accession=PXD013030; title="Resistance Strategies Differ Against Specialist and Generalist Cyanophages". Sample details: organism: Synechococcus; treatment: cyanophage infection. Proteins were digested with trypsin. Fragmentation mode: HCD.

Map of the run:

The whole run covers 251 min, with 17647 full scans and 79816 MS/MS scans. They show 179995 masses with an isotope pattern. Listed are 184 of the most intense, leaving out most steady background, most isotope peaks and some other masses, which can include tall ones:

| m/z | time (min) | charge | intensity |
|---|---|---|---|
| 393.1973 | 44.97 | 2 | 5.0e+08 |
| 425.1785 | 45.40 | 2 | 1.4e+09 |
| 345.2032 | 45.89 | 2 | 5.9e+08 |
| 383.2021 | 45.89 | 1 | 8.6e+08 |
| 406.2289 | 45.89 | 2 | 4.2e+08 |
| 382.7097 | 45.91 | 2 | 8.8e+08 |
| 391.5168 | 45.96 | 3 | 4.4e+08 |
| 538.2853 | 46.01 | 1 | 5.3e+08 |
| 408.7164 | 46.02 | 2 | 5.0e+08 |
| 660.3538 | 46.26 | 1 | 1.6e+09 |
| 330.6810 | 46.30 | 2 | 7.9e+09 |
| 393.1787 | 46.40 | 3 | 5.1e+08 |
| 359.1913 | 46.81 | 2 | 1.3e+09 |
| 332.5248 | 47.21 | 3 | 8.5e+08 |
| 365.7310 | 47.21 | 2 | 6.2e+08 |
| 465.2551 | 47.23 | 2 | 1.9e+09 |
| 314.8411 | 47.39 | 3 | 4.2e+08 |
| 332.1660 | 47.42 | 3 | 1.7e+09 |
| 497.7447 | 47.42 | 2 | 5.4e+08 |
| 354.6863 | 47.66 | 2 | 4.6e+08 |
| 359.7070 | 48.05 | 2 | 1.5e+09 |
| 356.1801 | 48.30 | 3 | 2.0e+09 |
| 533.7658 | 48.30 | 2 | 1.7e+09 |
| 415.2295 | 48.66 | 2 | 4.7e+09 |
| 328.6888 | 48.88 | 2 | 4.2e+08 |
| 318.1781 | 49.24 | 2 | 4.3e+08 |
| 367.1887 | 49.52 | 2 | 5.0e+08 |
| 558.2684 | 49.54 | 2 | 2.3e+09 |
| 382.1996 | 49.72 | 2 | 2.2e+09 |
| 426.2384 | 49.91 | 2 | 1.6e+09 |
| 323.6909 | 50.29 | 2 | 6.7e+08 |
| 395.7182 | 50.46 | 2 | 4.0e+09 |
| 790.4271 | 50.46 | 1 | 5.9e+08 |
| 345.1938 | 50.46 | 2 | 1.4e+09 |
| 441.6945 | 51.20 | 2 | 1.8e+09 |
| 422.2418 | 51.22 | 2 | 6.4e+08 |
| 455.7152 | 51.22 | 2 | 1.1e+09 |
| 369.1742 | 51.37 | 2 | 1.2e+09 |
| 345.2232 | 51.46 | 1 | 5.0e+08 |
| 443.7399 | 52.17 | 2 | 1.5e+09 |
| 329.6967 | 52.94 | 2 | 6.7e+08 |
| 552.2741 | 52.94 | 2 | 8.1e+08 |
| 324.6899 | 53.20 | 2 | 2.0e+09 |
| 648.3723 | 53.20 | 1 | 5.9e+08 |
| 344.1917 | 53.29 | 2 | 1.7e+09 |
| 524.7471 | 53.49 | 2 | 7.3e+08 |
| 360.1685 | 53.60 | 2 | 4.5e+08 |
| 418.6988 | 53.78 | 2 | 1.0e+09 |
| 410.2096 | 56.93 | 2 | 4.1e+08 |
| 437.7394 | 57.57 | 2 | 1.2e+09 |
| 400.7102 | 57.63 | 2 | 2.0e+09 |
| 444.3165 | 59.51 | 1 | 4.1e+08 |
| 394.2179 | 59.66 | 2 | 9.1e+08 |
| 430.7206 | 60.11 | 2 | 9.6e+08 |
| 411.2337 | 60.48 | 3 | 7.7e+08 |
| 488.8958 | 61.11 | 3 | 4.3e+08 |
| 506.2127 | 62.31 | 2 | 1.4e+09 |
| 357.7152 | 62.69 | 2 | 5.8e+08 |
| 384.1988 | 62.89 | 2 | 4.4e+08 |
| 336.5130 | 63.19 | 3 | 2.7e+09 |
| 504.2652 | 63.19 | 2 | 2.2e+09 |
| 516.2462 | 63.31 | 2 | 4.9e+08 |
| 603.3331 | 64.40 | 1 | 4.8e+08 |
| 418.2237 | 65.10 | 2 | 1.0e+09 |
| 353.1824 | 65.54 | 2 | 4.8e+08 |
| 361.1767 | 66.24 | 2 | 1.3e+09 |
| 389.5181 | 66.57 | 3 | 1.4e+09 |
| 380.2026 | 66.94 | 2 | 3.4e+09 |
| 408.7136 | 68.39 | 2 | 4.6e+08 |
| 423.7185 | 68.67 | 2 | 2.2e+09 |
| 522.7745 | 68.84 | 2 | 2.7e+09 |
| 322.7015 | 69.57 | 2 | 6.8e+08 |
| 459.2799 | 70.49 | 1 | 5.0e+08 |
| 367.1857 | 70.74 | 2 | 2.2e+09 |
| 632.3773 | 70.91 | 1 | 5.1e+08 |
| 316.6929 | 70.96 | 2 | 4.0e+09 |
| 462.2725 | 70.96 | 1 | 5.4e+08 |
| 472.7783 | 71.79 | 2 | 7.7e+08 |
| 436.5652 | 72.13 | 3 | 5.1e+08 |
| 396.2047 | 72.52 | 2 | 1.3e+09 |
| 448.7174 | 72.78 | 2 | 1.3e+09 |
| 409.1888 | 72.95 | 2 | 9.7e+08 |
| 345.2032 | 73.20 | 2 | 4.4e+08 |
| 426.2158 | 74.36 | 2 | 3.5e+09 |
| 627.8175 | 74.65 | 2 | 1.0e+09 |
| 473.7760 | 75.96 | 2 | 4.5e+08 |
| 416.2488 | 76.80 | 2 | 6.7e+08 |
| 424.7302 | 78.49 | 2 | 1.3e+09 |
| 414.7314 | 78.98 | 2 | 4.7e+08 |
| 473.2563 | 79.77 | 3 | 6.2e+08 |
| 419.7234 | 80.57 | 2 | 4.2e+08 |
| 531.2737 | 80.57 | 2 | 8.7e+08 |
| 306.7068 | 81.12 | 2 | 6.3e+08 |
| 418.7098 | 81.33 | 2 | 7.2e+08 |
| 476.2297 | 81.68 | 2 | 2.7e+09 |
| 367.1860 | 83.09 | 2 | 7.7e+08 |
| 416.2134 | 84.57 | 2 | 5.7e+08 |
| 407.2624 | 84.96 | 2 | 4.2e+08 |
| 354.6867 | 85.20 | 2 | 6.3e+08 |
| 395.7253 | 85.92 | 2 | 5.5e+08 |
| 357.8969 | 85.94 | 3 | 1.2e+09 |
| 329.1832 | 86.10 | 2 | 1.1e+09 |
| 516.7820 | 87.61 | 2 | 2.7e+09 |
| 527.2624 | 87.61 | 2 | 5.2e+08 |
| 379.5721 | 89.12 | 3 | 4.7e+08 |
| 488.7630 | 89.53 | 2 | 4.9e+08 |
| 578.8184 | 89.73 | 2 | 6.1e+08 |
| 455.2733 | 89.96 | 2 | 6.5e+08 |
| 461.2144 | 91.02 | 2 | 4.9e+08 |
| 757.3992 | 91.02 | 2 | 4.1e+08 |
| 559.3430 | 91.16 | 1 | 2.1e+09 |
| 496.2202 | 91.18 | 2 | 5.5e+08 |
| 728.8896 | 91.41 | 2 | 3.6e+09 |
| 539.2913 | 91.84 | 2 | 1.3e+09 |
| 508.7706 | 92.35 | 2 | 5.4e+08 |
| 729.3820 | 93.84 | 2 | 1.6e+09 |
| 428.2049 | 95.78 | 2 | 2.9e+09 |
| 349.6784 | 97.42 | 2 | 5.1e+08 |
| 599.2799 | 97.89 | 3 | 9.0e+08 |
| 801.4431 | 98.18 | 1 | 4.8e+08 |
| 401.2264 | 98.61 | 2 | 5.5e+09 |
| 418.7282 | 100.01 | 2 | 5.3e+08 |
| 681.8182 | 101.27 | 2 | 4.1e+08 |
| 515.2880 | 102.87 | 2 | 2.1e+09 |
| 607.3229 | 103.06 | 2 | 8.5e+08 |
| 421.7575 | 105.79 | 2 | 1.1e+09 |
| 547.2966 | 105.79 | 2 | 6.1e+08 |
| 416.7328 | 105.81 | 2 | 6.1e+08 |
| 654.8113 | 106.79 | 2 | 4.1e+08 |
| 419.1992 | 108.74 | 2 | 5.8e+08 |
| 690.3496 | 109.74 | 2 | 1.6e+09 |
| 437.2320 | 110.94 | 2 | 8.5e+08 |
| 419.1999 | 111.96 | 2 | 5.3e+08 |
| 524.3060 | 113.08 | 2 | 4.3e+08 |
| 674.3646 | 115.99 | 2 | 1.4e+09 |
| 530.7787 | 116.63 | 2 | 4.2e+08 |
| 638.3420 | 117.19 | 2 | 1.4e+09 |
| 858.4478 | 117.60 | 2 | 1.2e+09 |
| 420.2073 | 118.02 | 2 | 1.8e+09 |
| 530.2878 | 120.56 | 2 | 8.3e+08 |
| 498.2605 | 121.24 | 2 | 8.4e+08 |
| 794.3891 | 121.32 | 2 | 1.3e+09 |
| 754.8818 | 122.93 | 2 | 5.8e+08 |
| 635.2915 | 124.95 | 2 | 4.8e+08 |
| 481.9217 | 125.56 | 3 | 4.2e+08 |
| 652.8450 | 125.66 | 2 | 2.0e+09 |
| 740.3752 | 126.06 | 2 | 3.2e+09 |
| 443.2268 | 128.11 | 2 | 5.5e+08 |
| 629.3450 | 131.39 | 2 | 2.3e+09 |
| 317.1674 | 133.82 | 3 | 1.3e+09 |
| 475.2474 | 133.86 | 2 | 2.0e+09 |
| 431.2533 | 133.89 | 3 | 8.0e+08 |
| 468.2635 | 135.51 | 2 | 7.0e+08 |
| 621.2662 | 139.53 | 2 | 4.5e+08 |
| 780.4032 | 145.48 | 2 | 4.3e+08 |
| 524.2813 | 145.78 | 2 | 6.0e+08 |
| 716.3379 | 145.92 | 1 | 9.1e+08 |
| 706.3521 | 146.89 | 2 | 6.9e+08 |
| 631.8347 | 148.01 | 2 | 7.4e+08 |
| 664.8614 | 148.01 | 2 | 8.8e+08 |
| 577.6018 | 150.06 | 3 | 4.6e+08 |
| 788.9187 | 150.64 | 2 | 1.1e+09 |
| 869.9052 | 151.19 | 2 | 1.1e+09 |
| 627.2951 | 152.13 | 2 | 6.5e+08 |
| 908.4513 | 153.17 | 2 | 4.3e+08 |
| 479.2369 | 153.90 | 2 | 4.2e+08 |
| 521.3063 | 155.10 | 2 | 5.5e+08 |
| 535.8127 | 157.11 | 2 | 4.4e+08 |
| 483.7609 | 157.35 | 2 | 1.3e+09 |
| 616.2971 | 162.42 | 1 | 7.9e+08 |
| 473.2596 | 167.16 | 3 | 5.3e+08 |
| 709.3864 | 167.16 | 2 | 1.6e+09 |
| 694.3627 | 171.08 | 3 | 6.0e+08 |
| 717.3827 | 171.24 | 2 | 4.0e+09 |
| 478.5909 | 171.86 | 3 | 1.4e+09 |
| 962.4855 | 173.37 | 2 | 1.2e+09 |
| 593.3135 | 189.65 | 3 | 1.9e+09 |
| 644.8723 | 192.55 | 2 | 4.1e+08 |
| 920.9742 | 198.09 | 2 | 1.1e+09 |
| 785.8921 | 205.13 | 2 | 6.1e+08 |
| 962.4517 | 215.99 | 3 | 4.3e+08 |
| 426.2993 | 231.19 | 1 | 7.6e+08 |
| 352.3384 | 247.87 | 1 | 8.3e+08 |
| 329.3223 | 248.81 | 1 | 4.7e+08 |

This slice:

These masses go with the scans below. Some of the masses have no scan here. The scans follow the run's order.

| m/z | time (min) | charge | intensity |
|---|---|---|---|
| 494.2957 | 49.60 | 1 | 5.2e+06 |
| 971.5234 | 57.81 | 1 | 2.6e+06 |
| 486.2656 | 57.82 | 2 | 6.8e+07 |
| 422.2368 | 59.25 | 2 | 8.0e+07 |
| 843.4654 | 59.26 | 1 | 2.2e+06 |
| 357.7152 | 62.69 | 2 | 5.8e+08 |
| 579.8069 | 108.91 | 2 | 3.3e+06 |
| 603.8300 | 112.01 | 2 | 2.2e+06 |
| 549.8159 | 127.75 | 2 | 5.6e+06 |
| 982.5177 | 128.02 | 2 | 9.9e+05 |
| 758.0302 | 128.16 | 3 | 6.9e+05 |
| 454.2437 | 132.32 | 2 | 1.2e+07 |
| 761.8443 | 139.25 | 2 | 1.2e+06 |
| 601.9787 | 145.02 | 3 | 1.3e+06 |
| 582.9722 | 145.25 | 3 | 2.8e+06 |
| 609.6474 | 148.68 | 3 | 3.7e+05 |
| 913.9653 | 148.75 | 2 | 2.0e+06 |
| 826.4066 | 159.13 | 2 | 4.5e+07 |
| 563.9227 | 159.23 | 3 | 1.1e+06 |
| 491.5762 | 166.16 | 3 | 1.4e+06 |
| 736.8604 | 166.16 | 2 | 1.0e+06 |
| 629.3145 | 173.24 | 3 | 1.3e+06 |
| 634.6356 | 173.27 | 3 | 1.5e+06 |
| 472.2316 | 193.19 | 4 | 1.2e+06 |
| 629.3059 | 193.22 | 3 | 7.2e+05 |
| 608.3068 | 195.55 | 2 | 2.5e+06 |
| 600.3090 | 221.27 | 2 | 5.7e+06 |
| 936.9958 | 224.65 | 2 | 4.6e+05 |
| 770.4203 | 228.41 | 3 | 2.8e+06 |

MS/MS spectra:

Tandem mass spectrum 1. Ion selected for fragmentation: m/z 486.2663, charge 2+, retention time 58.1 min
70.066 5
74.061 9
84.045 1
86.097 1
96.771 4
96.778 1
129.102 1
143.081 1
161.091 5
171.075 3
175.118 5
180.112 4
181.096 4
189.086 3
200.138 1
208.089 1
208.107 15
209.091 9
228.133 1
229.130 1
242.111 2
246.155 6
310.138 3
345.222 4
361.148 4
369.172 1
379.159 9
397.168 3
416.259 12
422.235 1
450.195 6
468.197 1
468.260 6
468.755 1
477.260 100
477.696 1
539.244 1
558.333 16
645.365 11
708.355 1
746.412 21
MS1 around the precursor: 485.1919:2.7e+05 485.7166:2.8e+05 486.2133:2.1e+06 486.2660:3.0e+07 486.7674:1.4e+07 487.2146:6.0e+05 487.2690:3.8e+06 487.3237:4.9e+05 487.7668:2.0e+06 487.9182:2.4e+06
What each peak is: {"y1": 175.12, "y2": 246.16, "y3": 345.22, "y4": 416.26, "y6": 558.33, "y7": 645.37, "y8": 746.41, "y9(2+)": 422.24, "y2-NH3": 229.13, "b2-H2O": 208.11, "b2-NH3": 209.09, "b3-NH3": 310.14, "b4-NH3": 397.17, "b6-NH3": 539.24, "prec-H2O(2+)": 477.26, "int(AA)": 143.08, "int(TS-CO)": 161.09, "int(TS-H2O)": 171.08, "int(TS)": 189.09, "imm P": 70.07, "imm T": 74.06, "imm Q-NH3": 84.05}
Candidate sequences:
1. QPTSAAAVAR - very high

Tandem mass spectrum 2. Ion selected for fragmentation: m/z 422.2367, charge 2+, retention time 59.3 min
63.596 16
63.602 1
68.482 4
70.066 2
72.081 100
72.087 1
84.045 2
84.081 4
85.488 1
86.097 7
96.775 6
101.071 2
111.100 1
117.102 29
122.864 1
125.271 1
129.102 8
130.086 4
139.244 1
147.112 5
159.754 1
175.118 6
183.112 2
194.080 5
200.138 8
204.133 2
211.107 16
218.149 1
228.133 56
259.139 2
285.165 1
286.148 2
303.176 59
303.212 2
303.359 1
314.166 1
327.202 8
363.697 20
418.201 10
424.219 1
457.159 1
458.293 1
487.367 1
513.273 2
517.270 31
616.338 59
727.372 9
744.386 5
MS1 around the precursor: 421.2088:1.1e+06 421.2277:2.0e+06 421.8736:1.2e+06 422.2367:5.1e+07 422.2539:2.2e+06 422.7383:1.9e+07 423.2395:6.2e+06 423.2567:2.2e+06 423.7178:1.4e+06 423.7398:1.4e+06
What each peak is: {"y1": 175.12, "y2": 303.18, "y3": 418.20, "y4": 517.27, "y4(2+)": 259.14, "y5": 616.34, "b2": 228.13, "b3": 327.20, "y2-H2O": 285.17, "y2-NH3": 286.15, "y6-NH3": 727.37, "y6-H2O(2+)": 363.70, "b2-NH3": 211.11, "a2": 200.14, "imm V": 72.08, "imm Q-NH3": 84.05, "imm Q": 101.07}
Candidate sequences:
1. VQVVDQR - very high

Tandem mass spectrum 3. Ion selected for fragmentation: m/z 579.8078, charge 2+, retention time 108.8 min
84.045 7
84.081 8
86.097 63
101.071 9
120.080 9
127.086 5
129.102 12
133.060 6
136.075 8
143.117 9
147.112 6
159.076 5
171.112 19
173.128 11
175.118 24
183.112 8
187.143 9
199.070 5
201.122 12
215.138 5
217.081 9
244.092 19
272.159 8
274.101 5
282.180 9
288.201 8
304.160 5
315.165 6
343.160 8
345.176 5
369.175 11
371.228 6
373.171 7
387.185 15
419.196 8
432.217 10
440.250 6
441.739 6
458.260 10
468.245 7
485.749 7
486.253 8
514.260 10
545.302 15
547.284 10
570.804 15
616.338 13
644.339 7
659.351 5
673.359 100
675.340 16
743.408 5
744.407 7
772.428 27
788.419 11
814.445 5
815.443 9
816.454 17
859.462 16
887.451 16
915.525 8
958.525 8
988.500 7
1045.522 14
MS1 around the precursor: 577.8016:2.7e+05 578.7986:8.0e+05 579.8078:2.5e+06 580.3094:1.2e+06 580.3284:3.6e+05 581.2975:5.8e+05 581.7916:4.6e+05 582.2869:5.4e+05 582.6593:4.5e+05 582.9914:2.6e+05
What each peak is: {"y1": 175.12, "y2": 304.16, "y3": 432.22, "y4": 545.30, "y5": 616.34, "y6": 673.36, "y7": 772.43, "y8": 887.45, "y9": 988.50, "y10": 1045.52, "b2": 171.11, "b3": 272.16, "b4": 387.19, "b5": 486.25, "y9-H2O(2+)": 485.75, "y10-H2O(2+)": 514.26, "b4-H2O": 369.18, "b5-H2O": 468.25, "a2": 143.12, "a5": 458.26, "prec-H2O(2+)": 570.80, "int(GT)": 159.08, "int(TD-H2O)": 199.07, "int(TD)": 217.08, "int(GTD)": 274.10, "int(DVGA)": 343.16, "int(GTDV)": 373.17, "imm E-H2O": 84.05, "imm L/I": 86.10, "imm Q": 101.07}
Candidate sequences:
1. LGTDVGALQER - very high

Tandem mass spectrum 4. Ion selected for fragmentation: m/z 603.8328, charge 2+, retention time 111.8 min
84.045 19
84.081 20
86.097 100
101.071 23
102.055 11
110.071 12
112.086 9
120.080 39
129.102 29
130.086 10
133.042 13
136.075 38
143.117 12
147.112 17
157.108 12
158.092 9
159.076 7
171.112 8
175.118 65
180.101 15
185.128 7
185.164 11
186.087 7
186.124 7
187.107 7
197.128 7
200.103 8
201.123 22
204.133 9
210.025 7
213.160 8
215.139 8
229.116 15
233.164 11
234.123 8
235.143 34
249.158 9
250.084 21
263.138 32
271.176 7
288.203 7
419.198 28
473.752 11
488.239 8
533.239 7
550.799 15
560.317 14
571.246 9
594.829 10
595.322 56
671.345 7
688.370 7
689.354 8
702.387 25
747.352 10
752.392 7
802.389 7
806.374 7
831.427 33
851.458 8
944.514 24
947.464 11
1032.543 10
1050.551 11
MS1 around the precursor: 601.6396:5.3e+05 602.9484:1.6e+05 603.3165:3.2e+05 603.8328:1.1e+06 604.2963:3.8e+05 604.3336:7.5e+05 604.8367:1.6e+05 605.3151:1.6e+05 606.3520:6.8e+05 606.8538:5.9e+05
What each peak is: {"y1": 175.12, "y2": 288.20, "y9": 1050.55, "b7": 806.37, "b9": 1032.54, "y1-H2O": 157.11, "y1-NH3": 158.09, "y2-NH3": 271.18, "prec-H2O(2+)": 594.83, "prec-NH3(2+)": 595.32, "imm E-H2O": 84.05, "imm L/I": 86.10, "imm Q": 101.07, "imm E": 102.06, "imm R-NH3": 112.09, "imm Y": 136.08}
Candidate sequences:
1. RYESAAQLLR - high

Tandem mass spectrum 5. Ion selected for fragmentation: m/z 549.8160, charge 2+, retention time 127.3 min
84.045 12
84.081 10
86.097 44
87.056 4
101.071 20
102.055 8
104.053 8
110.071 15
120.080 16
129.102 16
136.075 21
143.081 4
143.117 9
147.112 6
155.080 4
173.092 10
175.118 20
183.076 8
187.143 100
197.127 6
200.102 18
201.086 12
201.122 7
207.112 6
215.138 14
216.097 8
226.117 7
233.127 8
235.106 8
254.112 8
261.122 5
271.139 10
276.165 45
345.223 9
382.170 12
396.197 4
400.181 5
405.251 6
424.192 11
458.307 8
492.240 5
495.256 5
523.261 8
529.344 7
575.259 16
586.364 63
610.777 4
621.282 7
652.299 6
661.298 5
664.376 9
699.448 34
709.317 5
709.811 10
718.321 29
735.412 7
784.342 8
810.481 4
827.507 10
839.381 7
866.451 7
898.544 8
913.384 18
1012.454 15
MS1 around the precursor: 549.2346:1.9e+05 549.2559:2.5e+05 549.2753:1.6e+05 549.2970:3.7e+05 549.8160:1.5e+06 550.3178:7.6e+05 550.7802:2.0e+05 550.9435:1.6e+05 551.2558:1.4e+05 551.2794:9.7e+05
What each peak is: {"y1": 175.12, "y3": 345.22, "y4": 458.31, "y5": 529.34, "y6": 586.36, "y7": 699.45, "y8": 827.51, "y9": 898.54, "b2": 201.09, "b4": 400.18, "y8-NH3": 810.48, "b2-H2O": 183.08, "b3-H2O": 254.11, "b4-H2O": 382.17, "b5-H2O": 495.26, "a1": 102.06, "a2": 173.09, "int(AAQ)": 271.14, "imm E-H2O": 84.05, "imm L/I": 86.10, "imm Q": 101.07}
Candidate sequences:
1. EAAQLGALAVR - very high

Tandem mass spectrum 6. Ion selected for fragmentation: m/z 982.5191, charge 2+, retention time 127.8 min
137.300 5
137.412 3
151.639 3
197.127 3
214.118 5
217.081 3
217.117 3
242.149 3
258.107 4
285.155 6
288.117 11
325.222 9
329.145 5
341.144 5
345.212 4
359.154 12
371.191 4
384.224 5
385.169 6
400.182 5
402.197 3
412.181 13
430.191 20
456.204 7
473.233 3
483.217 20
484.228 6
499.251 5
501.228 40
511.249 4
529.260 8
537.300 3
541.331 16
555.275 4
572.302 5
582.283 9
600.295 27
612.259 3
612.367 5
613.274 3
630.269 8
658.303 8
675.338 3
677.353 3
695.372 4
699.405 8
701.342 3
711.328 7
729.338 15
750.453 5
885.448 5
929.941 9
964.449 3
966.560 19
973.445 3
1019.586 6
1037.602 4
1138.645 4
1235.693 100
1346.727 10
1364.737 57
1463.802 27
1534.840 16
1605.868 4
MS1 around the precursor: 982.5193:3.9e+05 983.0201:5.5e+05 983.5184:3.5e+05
What each peak is: {"y2": 217.12, "y3": 345.21, "y5": 541.33, "y6": 612.37, "y7": 699.41, "y10": 966.56, "y11": 1037.60, "y12": 1138.65, "y13": 1235.69, "y14": 1364.74, "y15": 1463.80, "y16": 1534.84, "y17": 1605.87, "b2": 217.08, "b3": 288.12, "b4": 359.15, "b5": 430.19, "b6": 501.23, "b7": 600.30, "b8": 729.34, "y11-H2O": 1019.59, "y14-H2O": 1346.73, "b4-H2O": 341.14, "b5-H2O": 412.18, "b6-H2O": 483.22, "b7-H2O": 582.28, "b8-H2O": 711.33, "a5": 402.20, "a6": 473.23, "a7": 572.30, "a8": 701.34, "int(PV)": 197.13, "int(AAA)": 214.12, "int(AAV)": 242.15, "int(DAA)": 258.11, "int(AAAA)": 285.16, "int(PVK)": 325.22, "int(DAAA)": 329.15, "int(AAVE)": 371.19, "int(PTAPAV)": 537.30}
Candidate sequences:
1. TDAAAAVEPTAPAVSAPVKPT - very high

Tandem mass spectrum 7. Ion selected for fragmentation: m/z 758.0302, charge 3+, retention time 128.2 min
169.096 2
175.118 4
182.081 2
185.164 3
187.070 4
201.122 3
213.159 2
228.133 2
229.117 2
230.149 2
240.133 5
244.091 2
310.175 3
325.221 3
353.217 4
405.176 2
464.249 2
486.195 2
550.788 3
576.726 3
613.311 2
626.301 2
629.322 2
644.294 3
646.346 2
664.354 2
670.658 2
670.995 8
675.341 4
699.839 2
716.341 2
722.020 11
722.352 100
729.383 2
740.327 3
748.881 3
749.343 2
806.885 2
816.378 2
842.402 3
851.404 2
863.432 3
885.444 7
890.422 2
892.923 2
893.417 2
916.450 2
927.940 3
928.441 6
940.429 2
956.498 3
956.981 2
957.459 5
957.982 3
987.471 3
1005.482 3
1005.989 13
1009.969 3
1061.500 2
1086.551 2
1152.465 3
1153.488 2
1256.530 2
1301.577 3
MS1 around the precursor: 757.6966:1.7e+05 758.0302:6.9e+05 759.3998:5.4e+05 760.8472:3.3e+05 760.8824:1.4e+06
What each peak is: nothing assigned
Candidate sequences: not identified

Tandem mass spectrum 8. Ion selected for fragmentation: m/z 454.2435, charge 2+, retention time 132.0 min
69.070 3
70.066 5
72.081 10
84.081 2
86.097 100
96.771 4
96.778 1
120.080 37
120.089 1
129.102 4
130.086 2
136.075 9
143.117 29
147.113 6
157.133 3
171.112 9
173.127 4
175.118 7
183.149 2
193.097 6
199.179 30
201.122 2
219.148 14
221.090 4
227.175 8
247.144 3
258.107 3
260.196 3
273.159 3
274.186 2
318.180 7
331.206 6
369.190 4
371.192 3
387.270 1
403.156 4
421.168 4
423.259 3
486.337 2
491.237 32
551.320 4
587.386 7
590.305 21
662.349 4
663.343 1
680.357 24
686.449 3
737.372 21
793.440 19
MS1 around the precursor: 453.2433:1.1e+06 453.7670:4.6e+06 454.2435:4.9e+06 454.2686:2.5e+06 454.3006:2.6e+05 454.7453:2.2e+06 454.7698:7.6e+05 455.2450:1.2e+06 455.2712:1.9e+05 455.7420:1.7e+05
What each peak is: {"y1": 175.12, "y2": 274.19, "y3": 331.21, "y4": 491.24, "y5": 590.31, "y6": 737.37, "y6(2+)": 369.19, "b2": 171.11, "b3": 318.18, "a2": 143.12, "int(FV-CO)": 219.15, "int(FV)": 247.14, "imm V": 72.08, "imm L/I": 86.10, "imm F": 120.08}
Candidate sequences:
1. GLFVC(cam)GVR - very high

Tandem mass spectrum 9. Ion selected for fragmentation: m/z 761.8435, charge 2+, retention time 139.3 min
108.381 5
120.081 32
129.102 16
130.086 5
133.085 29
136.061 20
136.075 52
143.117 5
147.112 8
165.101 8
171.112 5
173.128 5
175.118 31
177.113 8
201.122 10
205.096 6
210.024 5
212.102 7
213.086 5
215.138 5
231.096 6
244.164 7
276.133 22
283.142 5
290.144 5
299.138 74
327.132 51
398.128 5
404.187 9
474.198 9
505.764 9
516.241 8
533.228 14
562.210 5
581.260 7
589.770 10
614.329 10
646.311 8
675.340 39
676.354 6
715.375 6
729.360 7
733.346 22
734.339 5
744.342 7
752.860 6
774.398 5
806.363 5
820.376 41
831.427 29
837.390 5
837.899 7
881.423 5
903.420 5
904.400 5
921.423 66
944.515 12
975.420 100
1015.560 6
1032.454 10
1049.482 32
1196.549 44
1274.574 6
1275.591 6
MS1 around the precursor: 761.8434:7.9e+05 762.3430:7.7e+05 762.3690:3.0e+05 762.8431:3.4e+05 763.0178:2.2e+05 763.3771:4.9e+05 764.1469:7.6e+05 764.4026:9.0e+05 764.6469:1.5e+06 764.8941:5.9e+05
What each peak is: {"y1": 175.12, "y2": 290.14, "y3": 404.19, "y4": 533.23, "y5": 646.31, "y6": 733.35, "y7": 820.38, "y8": 921.42, "y9": 1049.48, "y10": 1196.55, "b2": 327.13, "b3": 474.20, "y8-H2O": 903.42, "y8-NH3": 904.40, "y9-NH3": 1032.45, "y9-H2O(2+)": 516.24, "y10-H2O(2+)": 589.77, "a2": 299.14, "int(SI-CO)": 173.13, "int(SI)": 201.12, "int(FQ)": 276.13, "imm F": 120.08, "imm Y": 136.08}
Candidate sequences:
1. YYFQTSSIENDR - very high

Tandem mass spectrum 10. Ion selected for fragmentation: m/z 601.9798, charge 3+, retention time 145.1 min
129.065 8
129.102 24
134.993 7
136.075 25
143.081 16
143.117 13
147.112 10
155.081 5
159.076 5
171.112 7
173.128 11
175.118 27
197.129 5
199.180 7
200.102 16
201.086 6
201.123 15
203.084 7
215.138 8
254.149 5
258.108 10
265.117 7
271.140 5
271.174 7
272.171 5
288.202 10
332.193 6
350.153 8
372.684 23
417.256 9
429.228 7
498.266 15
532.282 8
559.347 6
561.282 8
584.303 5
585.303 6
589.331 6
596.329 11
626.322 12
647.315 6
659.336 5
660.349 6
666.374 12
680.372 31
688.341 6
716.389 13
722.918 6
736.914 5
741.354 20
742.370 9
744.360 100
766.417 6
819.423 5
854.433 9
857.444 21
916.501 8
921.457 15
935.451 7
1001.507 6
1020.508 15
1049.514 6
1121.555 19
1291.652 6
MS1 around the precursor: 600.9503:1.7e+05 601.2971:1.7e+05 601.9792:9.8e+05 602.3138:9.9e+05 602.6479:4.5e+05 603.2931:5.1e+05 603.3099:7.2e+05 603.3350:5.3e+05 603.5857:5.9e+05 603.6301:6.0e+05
What each peak is: {"y1": 175.12, "y3": 417.26, "y4": 532.28, "y5": 647.32, "y6": 744.36, "y6(2+)": 372.68, "y7": 857.44, "y7(2+)": 429.23, "y8": 1020.51, "y9": 1121.56, "y9(2+)": 561.28, "y11": 1291.65, "b2": 143.08, "b3": 200.10, "b4": 271.14, "int(AG)": 129.07, "int(LG-CO)": 143.12, "int(LG)": 171.11, "int(IT-H2O)": 197.13, "int(AE)": 201.09, "int(IT)": 215.14, "int(GAE)": 258.11, "int(TY)": 265.12, "imm Y": 136.08}
Candidate sequences:
1. AAGAELGITYLPDDK(cam)GR - moderate

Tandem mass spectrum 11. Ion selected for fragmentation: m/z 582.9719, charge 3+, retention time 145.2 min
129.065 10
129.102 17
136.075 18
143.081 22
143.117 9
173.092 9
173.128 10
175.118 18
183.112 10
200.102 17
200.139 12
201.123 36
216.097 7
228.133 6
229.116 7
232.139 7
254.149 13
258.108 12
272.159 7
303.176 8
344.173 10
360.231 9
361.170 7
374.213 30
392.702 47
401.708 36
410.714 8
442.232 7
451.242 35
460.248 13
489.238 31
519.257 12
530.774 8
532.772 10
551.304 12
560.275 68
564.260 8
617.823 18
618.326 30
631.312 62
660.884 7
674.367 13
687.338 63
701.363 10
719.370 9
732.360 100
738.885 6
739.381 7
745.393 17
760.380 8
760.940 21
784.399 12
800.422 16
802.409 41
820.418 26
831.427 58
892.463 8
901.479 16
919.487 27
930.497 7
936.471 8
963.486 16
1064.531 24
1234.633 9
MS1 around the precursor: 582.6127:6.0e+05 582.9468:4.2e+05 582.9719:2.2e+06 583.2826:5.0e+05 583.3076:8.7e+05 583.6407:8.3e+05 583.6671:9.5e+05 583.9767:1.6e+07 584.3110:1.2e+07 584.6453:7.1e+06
What each peak is: {"y1": 175.12, "y2": 232.14, "y3": 360.23, "y6": 687.34, "y6(2+)": 344.17, "y7": 800.42, "y8": 963.49, "y9": 1064.53, "y9(2+)": 532.77, "y11": 1234.63, "y11(2+)": 617.82, "y12(2+)": 674.37, "y13(2+)": 738.89, "b2": 143.08, "b3": 200.10, "int(GIT-H2O)": 254.15, "int(GAE)": 258.11, "int(GIT)": 272.16, "imm Y": 136.08, "y13(2+) 13C": 739.38}
Candidate sequences:
1. AAGAELGITYLPDDKGR - very high

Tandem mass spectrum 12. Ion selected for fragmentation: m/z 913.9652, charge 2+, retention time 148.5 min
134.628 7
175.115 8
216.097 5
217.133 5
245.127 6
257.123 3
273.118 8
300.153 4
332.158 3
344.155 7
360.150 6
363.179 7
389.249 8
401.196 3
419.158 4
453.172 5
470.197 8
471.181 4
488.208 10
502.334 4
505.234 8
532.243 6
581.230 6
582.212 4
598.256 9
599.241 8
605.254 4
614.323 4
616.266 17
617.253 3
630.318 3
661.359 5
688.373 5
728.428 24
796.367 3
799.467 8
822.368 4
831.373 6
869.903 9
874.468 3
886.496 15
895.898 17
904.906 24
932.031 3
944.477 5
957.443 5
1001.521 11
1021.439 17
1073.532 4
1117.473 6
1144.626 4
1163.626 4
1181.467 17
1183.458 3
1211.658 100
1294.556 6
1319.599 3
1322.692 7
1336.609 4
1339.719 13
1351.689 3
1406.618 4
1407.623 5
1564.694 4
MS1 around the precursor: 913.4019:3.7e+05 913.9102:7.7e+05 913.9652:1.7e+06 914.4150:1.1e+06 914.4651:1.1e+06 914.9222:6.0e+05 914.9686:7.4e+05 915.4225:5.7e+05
What each peak is: {"y1": 175.12, "y3": 389.25, "y4": 502.33, "y6": 728.43, "y7": 799.47, "y8": 886.50, "y9": 1001.52, "y11": 1211.66, "y12": 1339.72, "b3": 273.12, "b4": 360.15, "b5": 488.21, "b6": 616.27, "y12-NH3": 1322.69, "y12-H2O(2+)": 661.36, "b5-H2O": 470.20, "b5-NH3": 471.18, "b6-H2O": 598.26, "b6-NH3": 599.24, "a3": 245.13, "a4": 332.16, "int(QS)": 216.10, "int(QQ)": 257.12, "int(QSQ)": 344.16}
Candidate sequences:
1. SGQSQQPLDSAPEITLR - very high

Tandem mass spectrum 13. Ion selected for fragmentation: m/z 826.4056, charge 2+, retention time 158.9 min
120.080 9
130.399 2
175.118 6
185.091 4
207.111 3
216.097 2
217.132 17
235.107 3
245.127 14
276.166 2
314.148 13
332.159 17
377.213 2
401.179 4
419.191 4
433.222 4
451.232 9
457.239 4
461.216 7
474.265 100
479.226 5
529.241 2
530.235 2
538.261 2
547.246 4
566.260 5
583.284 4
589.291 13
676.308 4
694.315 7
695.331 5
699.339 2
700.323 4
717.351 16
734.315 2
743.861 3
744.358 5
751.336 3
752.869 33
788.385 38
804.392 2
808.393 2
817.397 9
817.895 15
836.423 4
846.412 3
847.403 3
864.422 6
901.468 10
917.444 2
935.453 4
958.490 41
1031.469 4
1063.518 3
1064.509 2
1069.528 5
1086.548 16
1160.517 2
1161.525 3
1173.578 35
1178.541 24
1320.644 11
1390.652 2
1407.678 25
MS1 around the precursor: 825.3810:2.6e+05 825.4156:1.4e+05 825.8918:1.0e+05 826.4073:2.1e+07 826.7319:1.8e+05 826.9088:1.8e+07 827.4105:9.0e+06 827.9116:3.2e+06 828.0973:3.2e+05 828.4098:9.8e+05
What each peak is: {"y1": 175.12, "y2": 276.17, "y3": 377.21, "y4": 474.27, "y5": 589.29, "y6": 717.35, "y7": 788.39, "y8": 901.47, "y9": 958.49, "y10": 1086.55, "y11": 1173.58, "y12": 1320.64, "y13": 1407.68, "y14(2+)": 752.87, "b2": 245.13, "b3": 332.16, "b4": 479.23, "b5": 566.26, "b6": 694.32, "b7": 751.34, "b8": 864.42, "b9": 935.45, "b10": 1063.52, "b11": 1178.54, "y4-NH3": 457.24, "y6-H2O": 699.34, "y6-NH3": 700.32, "y10-NH3": 1069.53, "y13-NH3": 1390.65, "y13-H2O(2+)": 695.33, "y14-H2O(2+)": 743.86, "y14-NH3(2+)": 744.36, "b3-H2O": 314.15, "b4-H2O": 461.22, "b6-H2O": 676.31, "b7-NH3": 734.32, "b8-H2O": 846.41, "b9-H2O": 917.44, "b11-NH3": 1161.53, "a2": 217.13, "a4": 451.23, "a5": 538.26, "a8": 836.42, "prec-H2O(2+)": 817.40, "prec-NH3(2+)": 817.90, "int(PS)": 185.09, "int(SF-CO)": 207.11, "int(SQ)": 216.10, "int(SF)": 235.11, "int(PSFS)": 419.19, "int(PSFSQ)": 547.25, "imm F": 120.08}
Candidate sequences:
1. FPSFSQGLAQDPTTR - very high

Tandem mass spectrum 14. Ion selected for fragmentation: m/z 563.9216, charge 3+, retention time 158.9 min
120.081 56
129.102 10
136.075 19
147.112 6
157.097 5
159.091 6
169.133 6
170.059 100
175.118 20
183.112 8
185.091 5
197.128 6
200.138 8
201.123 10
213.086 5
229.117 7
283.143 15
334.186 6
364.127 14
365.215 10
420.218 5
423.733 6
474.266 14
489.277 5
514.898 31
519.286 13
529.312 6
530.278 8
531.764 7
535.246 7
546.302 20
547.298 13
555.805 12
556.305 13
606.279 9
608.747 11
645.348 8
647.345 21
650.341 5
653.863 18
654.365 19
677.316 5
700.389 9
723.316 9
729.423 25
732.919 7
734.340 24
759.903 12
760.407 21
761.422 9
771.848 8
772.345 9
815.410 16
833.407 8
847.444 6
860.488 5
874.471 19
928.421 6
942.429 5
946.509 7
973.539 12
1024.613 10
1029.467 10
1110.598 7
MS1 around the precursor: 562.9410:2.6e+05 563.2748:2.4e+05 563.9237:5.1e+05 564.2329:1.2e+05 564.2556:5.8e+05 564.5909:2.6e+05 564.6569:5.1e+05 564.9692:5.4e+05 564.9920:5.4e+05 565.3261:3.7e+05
What each peak is: {"y1": 175.12, "y4": 474.27, "y11(2+)": 606.28, "y13(2+)": 723.32, "y14(2+)": 771.85, "y14(3+)": 514.90, "imm F": 120.08, "y14(2+) 13C": 772.35}
Candidate sequences:
1. FPSFSQGLAQDPTTR, carrying a calcium ion in place of two protons (+37.947 Da) at an undetermined site - low

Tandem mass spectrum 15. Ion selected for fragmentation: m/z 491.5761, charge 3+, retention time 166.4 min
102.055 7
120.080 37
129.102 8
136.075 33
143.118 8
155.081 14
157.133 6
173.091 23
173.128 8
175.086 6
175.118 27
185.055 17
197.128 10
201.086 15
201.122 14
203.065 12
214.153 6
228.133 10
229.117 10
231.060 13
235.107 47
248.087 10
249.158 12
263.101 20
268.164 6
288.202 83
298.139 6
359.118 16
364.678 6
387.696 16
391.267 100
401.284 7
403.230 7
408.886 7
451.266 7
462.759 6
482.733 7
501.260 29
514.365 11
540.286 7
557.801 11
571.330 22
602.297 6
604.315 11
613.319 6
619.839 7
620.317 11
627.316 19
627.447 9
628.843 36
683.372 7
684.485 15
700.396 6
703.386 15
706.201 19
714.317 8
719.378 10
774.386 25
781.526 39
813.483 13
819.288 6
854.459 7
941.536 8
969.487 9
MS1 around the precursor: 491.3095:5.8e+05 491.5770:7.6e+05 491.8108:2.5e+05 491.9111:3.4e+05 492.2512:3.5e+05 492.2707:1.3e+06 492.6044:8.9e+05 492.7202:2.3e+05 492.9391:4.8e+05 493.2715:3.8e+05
What each peak is: {"y1": 175.12, "y2": 288.20, "y3": 403.23, "y4": 540.29, "y5": 627.32, "y6": 774.39, "y6(2+)": 387.70, "y9(2+)": 501.26, "y10(2+)": 557.80, "b2": 231.06, "b3": 359.12, "y11-NH3(2+)": 613.32, "a2": 203.07, "int(LGG)": 228.13, "imm F": 120.08}
Candidate sequences:
1. DDQLGGIFSHDIR - very high

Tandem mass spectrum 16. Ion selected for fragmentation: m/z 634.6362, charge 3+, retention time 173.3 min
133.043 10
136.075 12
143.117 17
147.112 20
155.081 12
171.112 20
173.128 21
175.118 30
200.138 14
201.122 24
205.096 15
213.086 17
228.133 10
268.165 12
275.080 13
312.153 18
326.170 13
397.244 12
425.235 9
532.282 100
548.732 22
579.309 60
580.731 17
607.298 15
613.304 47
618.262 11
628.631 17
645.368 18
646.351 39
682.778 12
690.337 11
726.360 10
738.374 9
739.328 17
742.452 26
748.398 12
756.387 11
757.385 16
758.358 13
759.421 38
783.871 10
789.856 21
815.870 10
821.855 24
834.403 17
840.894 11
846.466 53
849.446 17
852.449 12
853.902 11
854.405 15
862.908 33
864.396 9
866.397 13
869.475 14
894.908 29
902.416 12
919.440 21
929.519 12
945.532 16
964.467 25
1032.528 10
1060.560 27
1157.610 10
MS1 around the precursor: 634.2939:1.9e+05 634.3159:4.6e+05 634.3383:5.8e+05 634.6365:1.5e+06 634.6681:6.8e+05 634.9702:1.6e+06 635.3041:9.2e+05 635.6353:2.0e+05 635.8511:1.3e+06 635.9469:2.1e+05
What each peak is: {"y1": 147.11, "y14(2+)": 758.36, "y15(2+)": 815.87, "y16(2+)": 866.40, "y17(2+)": 894.91, "b2": 171.11, "y14-CH4SO(2+)": 726.36, "y15-CH4SO(2+)": 783.87, "y16-CH4SO(2+)": 834.40, "y17-CH4SO(2+)": 862.91, "a2": 143.12, "prec-CH4SO(3+)": 613.30, "prec-H2O(3+)": 628.63}
Candidate sequences:
1. LGTDAGM(ox)LAFEPATVNIK with a calcium ion in place of two protons (+37.947 Da); the site is not settled - very low

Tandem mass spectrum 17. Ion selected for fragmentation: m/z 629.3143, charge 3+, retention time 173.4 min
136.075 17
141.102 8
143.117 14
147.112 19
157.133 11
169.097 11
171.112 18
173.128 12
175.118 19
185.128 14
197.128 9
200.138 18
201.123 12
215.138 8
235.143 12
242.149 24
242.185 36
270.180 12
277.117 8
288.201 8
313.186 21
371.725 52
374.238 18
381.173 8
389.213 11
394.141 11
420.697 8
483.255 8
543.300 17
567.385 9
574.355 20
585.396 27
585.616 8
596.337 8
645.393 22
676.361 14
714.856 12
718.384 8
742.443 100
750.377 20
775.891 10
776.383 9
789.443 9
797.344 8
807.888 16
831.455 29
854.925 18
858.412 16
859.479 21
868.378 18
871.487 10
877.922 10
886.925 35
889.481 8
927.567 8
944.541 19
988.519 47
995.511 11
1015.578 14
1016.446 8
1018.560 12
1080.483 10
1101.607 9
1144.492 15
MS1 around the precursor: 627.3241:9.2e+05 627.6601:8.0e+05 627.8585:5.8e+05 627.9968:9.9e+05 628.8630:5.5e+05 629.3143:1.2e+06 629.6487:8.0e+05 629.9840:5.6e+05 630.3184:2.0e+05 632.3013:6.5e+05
What each peak is: nothing assigned
Candidate sequences: unknown

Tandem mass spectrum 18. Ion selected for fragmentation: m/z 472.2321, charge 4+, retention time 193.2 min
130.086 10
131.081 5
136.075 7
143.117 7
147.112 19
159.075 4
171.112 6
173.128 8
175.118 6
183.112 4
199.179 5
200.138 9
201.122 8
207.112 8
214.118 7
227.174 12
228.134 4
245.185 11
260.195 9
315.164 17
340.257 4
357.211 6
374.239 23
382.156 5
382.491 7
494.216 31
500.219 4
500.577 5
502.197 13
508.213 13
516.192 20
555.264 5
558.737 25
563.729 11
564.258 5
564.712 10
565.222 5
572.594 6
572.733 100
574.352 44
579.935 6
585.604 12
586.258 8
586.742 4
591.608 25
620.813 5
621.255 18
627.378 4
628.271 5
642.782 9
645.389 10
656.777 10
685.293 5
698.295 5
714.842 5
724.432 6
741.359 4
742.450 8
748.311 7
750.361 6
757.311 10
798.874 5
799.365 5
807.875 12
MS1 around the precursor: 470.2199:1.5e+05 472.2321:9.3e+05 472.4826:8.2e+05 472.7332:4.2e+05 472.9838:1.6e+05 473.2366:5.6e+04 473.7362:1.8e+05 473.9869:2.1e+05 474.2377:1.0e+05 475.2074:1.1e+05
What each peak is: {"y1": 147.11, "y2": 260.20, "y3": 374.24, "y5": 574.35, "y6": 645.39, "y11(2+)": 620.81, "y13(2+)": 714.84, "y14(2+)": 750.36, "y15(2+)": 807.88, "b2": 171.11, "y1-NH3": 130.09, "y3-NH3": 357.21, "y6-H2O": 627.38, "y7-H2O": 724.43, "y10-H2O(2+)": 555.26, "y15-H2O(2+)": 798.87, "y15-NH3(2+)": 799.37, "b7-H2O": 628.27, "b8-H2O": 741.36, "a2": 143.12, "int(TVN)": 315.16}
Candidate sequences:
1. LGTDAGMLAFEPATVNIK plus a calcium ion in place of two protons (+37.947 Da), site not determined - high

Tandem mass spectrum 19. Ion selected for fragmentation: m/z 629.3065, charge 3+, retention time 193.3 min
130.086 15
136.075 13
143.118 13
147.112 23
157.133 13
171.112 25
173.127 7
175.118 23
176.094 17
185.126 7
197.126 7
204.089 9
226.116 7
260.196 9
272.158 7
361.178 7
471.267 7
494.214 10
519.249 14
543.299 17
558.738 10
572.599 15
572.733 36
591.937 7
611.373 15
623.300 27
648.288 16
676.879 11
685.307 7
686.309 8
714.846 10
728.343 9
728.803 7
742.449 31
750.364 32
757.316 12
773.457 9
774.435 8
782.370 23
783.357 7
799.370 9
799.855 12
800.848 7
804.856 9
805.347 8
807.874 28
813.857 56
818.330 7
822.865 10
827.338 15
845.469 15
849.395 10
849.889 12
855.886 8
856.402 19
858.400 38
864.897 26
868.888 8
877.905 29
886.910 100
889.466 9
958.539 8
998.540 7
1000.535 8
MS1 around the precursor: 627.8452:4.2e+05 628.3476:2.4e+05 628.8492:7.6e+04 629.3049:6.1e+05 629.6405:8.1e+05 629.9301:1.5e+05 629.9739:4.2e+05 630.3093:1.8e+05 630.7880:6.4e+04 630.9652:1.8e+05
What each peak is: {"y1": 147.11, "y2": 260.20, "y7": 742.45, "y13(2+)": 714.85, "y14(2+)": 750.36, "y15(2+)": 807.87, "y16(2+)": 858.40, "y16(3+)": 572.60, "y17(2+)": 886.91, "b2": 171.11, "b3": 272.16, "y1-NH3": 130.09, "y15-NH3(2+)": 799.37, "y16-H2O(2+)": 849.40, "y16-NH3(2+)": 849.89, "y17-H2O(2+)": 877.91, "a2": 143.12, "prec-H2O(3+)": 623.30, "int(LA-CO)": 157.13, "int(LA)": 185.13}
Candidate sequences:
1. LGTDAGMLAFEPATVNIK with a calcium ion in place of two protons (+37.947 Da) (unlocalised) - low

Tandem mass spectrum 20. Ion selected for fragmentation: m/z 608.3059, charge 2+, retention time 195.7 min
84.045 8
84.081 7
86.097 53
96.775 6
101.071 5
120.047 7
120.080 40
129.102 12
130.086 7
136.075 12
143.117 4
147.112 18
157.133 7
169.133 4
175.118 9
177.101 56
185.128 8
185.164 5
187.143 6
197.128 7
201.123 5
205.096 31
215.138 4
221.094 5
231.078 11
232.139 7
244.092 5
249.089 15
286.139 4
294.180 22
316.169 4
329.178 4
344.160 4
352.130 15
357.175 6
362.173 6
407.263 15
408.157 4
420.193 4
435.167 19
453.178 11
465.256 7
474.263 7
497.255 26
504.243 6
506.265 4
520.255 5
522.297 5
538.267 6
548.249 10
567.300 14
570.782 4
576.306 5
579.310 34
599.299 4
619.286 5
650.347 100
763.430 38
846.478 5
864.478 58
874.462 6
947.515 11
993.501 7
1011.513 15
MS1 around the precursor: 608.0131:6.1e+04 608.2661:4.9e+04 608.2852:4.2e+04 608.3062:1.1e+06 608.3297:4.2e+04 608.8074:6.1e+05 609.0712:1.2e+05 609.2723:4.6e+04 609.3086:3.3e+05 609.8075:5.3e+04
What each peak is: {"y1": 147.11, "y2": 294.18, "y3": 407.26, "y5": 579.31, "y6": 650.35, "y7": 763.43, "y8": 864.48, "y9": 1011.51, "y9(2+)": 506.27, "b2": 205.10, "b3": 352.13, "b4": 453.18, "y1-H2O": 129.10, "y1-NH3": 130.09, "y9-CH4SO": 947.52, "y9-H2O": 993.50, "y9-CH4SO(2+)": 474.26, "y9-H2O(2+)": 497.26, "b4-H2O": 435.17, "b5-H2O": 548.25, "b6-H2O": 619.29, "a2": 177.10, "prec-CH4SO(2+)": 576.31, "prec-H2O(2+)": 599.30, "int(IA-CO)": 157.13, "int(IA)": 185.13, "int(TI-CO)": 187.14, "int(TI-H2O)": 197.13, "int(TI)": 215.14, "int(M(ox)T-CO)": 221.09, "int(M(ox)T-H2O)": 231.08, "int(AGD)": 244.09, "int(M(ox)T)": 249.09, "int(GDL)": 286.14, "int(M(ox)TI-H2O)": 344.16, "int(IAGD)": 357.18, "int(M(ox)TI)": 362.17, "imm K-NH3": 84.08, "imm L/I": 86.10, "imm F": 120.08}
Candidate sequences:
1. GFM(ox)TIAGDLFK - very high

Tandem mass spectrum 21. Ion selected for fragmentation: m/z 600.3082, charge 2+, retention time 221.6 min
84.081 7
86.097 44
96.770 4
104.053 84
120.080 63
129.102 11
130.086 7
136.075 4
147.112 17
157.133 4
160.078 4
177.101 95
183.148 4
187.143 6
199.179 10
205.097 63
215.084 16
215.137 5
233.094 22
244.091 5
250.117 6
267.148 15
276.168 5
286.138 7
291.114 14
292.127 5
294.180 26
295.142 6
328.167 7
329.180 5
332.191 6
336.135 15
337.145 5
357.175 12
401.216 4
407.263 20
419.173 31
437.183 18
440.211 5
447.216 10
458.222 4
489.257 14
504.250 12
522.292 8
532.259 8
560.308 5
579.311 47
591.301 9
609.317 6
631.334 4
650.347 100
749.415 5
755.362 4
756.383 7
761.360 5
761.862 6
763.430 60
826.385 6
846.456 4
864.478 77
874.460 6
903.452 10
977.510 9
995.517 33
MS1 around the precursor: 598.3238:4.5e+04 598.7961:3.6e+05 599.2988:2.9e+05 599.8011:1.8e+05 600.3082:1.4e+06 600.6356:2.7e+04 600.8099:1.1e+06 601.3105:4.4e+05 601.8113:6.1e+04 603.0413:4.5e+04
Against scan 20, this peptide measures about 16.00 Da lighter. Shared peaks include scan 20's b2, y1, y2, y3, y5, y6, y7 and y8. Shifted by that mass: scan 20's b3 to 336.14, b4 to 437.18, y9 to 995.52.
What each peak is: {"y1": 147.11, "y2": 294.18, "y3": 407.26, "y4": 522.29, "y5": 579.31, "y6": 650.35, "y7": 763.43, "y8": 864.48, "y9": 995.52, "b2": 205.10, "b3": 336.14, "b4": 437.18, "y1-H2O": 129.10, "y1-NH3": 130.09, "y2-H2O": 276.17, "y9-H2O": 977.51, "y9-H2O(2+)": 489.26, "b4-H2O": 419.17, "b5-H2O": 532.26, "a2": 177.10, "prec-H2O(2+)": 591.30, "int(TI-CO)": 187.14, "int(MT-H2O)": 215.08, "int(TI)": 215.14, "int(MT)": 233.09, "int(AGD)": 244.09, "int(GDL)": 286.14, "int(IAGD)": 357.18, "imm K-NH3": 84.08, "imm L/I": 86.10, "imm M": 104.05, "imm F": 120.08}
Candidate sequences:
1. GFMTIAGDLFK - very high

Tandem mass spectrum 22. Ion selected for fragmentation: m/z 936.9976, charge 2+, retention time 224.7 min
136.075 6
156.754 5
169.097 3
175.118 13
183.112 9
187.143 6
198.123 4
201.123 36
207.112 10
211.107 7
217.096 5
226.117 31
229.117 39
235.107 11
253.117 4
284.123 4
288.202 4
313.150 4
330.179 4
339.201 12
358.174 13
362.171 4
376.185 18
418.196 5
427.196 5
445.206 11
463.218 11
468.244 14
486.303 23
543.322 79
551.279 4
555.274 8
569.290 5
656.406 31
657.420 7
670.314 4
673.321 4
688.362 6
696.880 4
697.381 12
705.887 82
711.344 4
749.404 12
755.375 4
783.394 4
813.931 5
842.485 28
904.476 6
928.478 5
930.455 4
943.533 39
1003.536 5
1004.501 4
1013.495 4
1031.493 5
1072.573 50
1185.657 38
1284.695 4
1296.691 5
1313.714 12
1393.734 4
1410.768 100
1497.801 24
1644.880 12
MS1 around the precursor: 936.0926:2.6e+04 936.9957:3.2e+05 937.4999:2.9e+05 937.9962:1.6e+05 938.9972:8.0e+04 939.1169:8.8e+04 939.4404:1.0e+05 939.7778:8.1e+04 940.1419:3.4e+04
What each peak is: {"y1": 175.12, "y2": 288.20, "y4": 486.30, "y5": 543.32, "y6": 656.41, "y7": 842.49, "y8": 943.53, "y9": 1072.57, "y10": 1185.66, "y11": 1313.71, "y12": 1410.77, "y12(2+)": 705.89, "y13": 1497.80, "y13(2+)": 749.40, "y14": 1644.88, "b2": 229.12, "b3": 376.19, "b4": 463.22, "b8": 930.46, "b9": 1031.49, "y11-NH3": 1296.69, "y12-NH3": 1393.73, "y12-H2O(2+)": 696.88, "y12-NH3(2+)": 697.38, "y14-H2O(2+)": 813.93, "b2-H2O": 211.11, "b3-H2O": 358.17, "b4-H2O": 445.21, "b6-H2O": 670.31, "b7-H2O": 783.39, "b9-H2O": 1013.50, "a2": 201.12, "prec-NH3(2+)": 928.48, "int(PQ-CO)": 198.12, "int(FS-CO)": 207.11, "int(FS-H2O)": 217.10, "int(PQ)": 226.12, "int(FS)": 235.11, "int(SPQ)": 313.15, "int(PQL)": 339.20, "int(PQLE)": 468.24, "int(PQLET)": 569.29}
Candidate sequences:
1. EVFSPQLETWLGPTLR - very high

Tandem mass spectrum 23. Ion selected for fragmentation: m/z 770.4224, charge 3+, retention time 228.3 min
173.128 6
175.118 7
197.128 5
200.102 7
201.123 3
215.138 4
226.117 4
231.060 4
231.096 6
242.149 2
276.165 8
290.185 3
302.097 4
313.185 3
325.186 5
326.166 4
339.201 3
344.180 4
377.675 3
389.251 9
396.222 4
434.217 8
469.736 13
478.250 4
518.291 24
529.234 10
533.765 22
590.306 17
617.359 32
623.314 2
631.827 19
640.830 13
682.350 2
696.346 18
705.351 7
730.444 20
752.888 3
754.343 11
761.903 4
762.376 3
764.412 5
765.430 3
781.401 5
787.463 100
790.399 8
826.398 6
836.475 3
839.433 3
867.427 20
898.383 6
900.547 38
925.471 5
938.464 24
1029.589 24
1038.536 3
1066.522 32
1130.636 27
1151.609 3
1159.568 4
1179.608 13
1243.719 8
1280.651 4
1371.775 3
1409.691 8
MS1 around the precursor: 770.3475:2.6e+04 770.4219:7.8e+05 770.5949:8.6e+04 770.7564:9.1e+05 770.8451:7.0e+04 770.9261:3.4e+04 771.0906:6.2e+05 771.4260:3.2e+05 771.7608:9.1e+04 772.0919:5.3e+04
What each peak is: {"y1": 175.12, "y2": 276.17, "y3": 389.25, "y4": 518.29, "y5": 617.36, "y6": 730.44, "y7": 787.46, "y8": 900.55, "y9": 1029.59, "y10": 1130.64, "y11": 1243.72, "y12": 1371.78, "b2": 231.06, "b3": 302.10, "b5": 529.23, "b7": 754.34, "b7(2+)": 377.68, "b8": 867.43, "b8(2+)": 434.22, "b9": 938.46, "b9(2+)": 469.74, "b10": 1066.52, "b10(2+)": 533.77, "b11": 1179.61, "b11(2+)": 590.31, "b12": 1280.65, "b12(2+)": 640.83, "b13": 1409.69, "b13(2+)": 705.35, "b15(2+)": 790.40, "b12-H2O(2+)": 631.83, "b13-H2O(2+)": 696.35, "b14-H2O(2+)": 752.89, "b15-H2O(2+)": 781.40, "a8": 839.43, "a11": 1151.61, "prec-H2O(3+)": 764.41, "int(LT-H2O)": 197.13, "int(AQ)": 200.10, "int(LT)": 215.14, "int(PQ)": 226.12, "int(TE)": 231.10, "int(QI)": 242.15, "int(QIA)": 313.19, "int(LTE-H2O)": 326.17, "int(PQI)": 339.20, "int(LTE)": 344.18}
Candidate sequences:
1. DDAARPQIAQLTELGLVELTR - very high

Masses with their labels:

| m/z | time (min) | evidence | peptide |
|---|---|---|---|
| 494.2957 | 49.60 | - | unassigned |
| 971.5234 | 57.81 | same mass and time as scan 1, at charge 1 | QPTSAAAVAR |
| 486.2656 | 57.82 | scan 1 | QPTSAAAVAR |
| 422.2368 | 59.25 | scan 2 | VQVVDQR |
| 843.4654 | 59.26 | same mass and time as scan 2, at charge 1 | VQVVDQR |
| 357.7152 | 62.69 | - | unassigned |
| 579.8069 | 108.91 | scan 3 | LGTDVGALQER |
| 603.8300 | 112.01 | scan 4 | RYESAAQLLR |
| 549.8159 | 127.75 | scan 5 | EAAQLGALAVR |
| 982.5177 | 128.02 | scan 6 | TDAAAAVEPTAPAVSAPVKPT |
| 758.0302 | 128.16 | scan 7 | unassigned |
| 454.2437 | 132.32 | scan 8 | GLFVC(cam)GVR |
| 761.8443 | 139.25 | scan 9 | YYFQTSSIENDR |
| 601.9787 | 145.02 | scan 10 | AAGAELGITYLPDDK(cam)GR (uncertain) |
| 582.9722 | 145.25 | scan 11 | AAGAELGITYLPDDKGR |
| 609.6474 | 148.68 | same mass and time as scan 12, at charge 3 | SGQSQQPLDSAPEITLR |
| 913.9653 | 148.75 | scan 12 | SGQSQQPLDSAPEITLR |
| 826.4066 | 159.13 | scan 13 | FPSFSQGLAQDPTTR |
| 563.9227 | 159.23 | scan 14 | FPSFSQGLAQDPTTR with a calcium ion in place of two protons (+37.947 Da) (unlocalised) (only a guess) |
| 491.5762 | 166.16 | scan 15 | DDQLGGIFSHDIR |
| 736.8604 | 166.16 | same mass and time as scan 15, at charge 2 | DDQLGGIFSHDIR |
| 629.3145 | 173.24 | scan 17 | unassigned |
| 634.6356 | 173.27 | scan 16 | LGTDAGM(ox)LAFEPATVNIK with a calcium ion in place of two protons (+37.947 Da); the site is not settled (only a guess) |
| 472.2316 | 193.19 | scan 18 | LGTDAGMLAFEPATVNIK, carrying a calcium ion in place of two protons (+37.947 Da) at an undetermined site |
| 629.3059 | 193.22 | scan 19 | LGTDAGMLAFEPATVNIK + a calcium ion in place of two protons (+37.947 Da) (site open) (only a guess) |
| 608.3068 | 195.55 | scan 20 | GFM(ox)TIAGDLFK |
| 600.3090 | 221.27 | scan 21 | GFMTIAGDLFK |
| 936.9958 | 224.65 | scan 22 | EVFSPQLETWLGPTLR |
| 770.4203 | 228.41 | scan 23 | DDAARPQIAQLTELGLVELTR |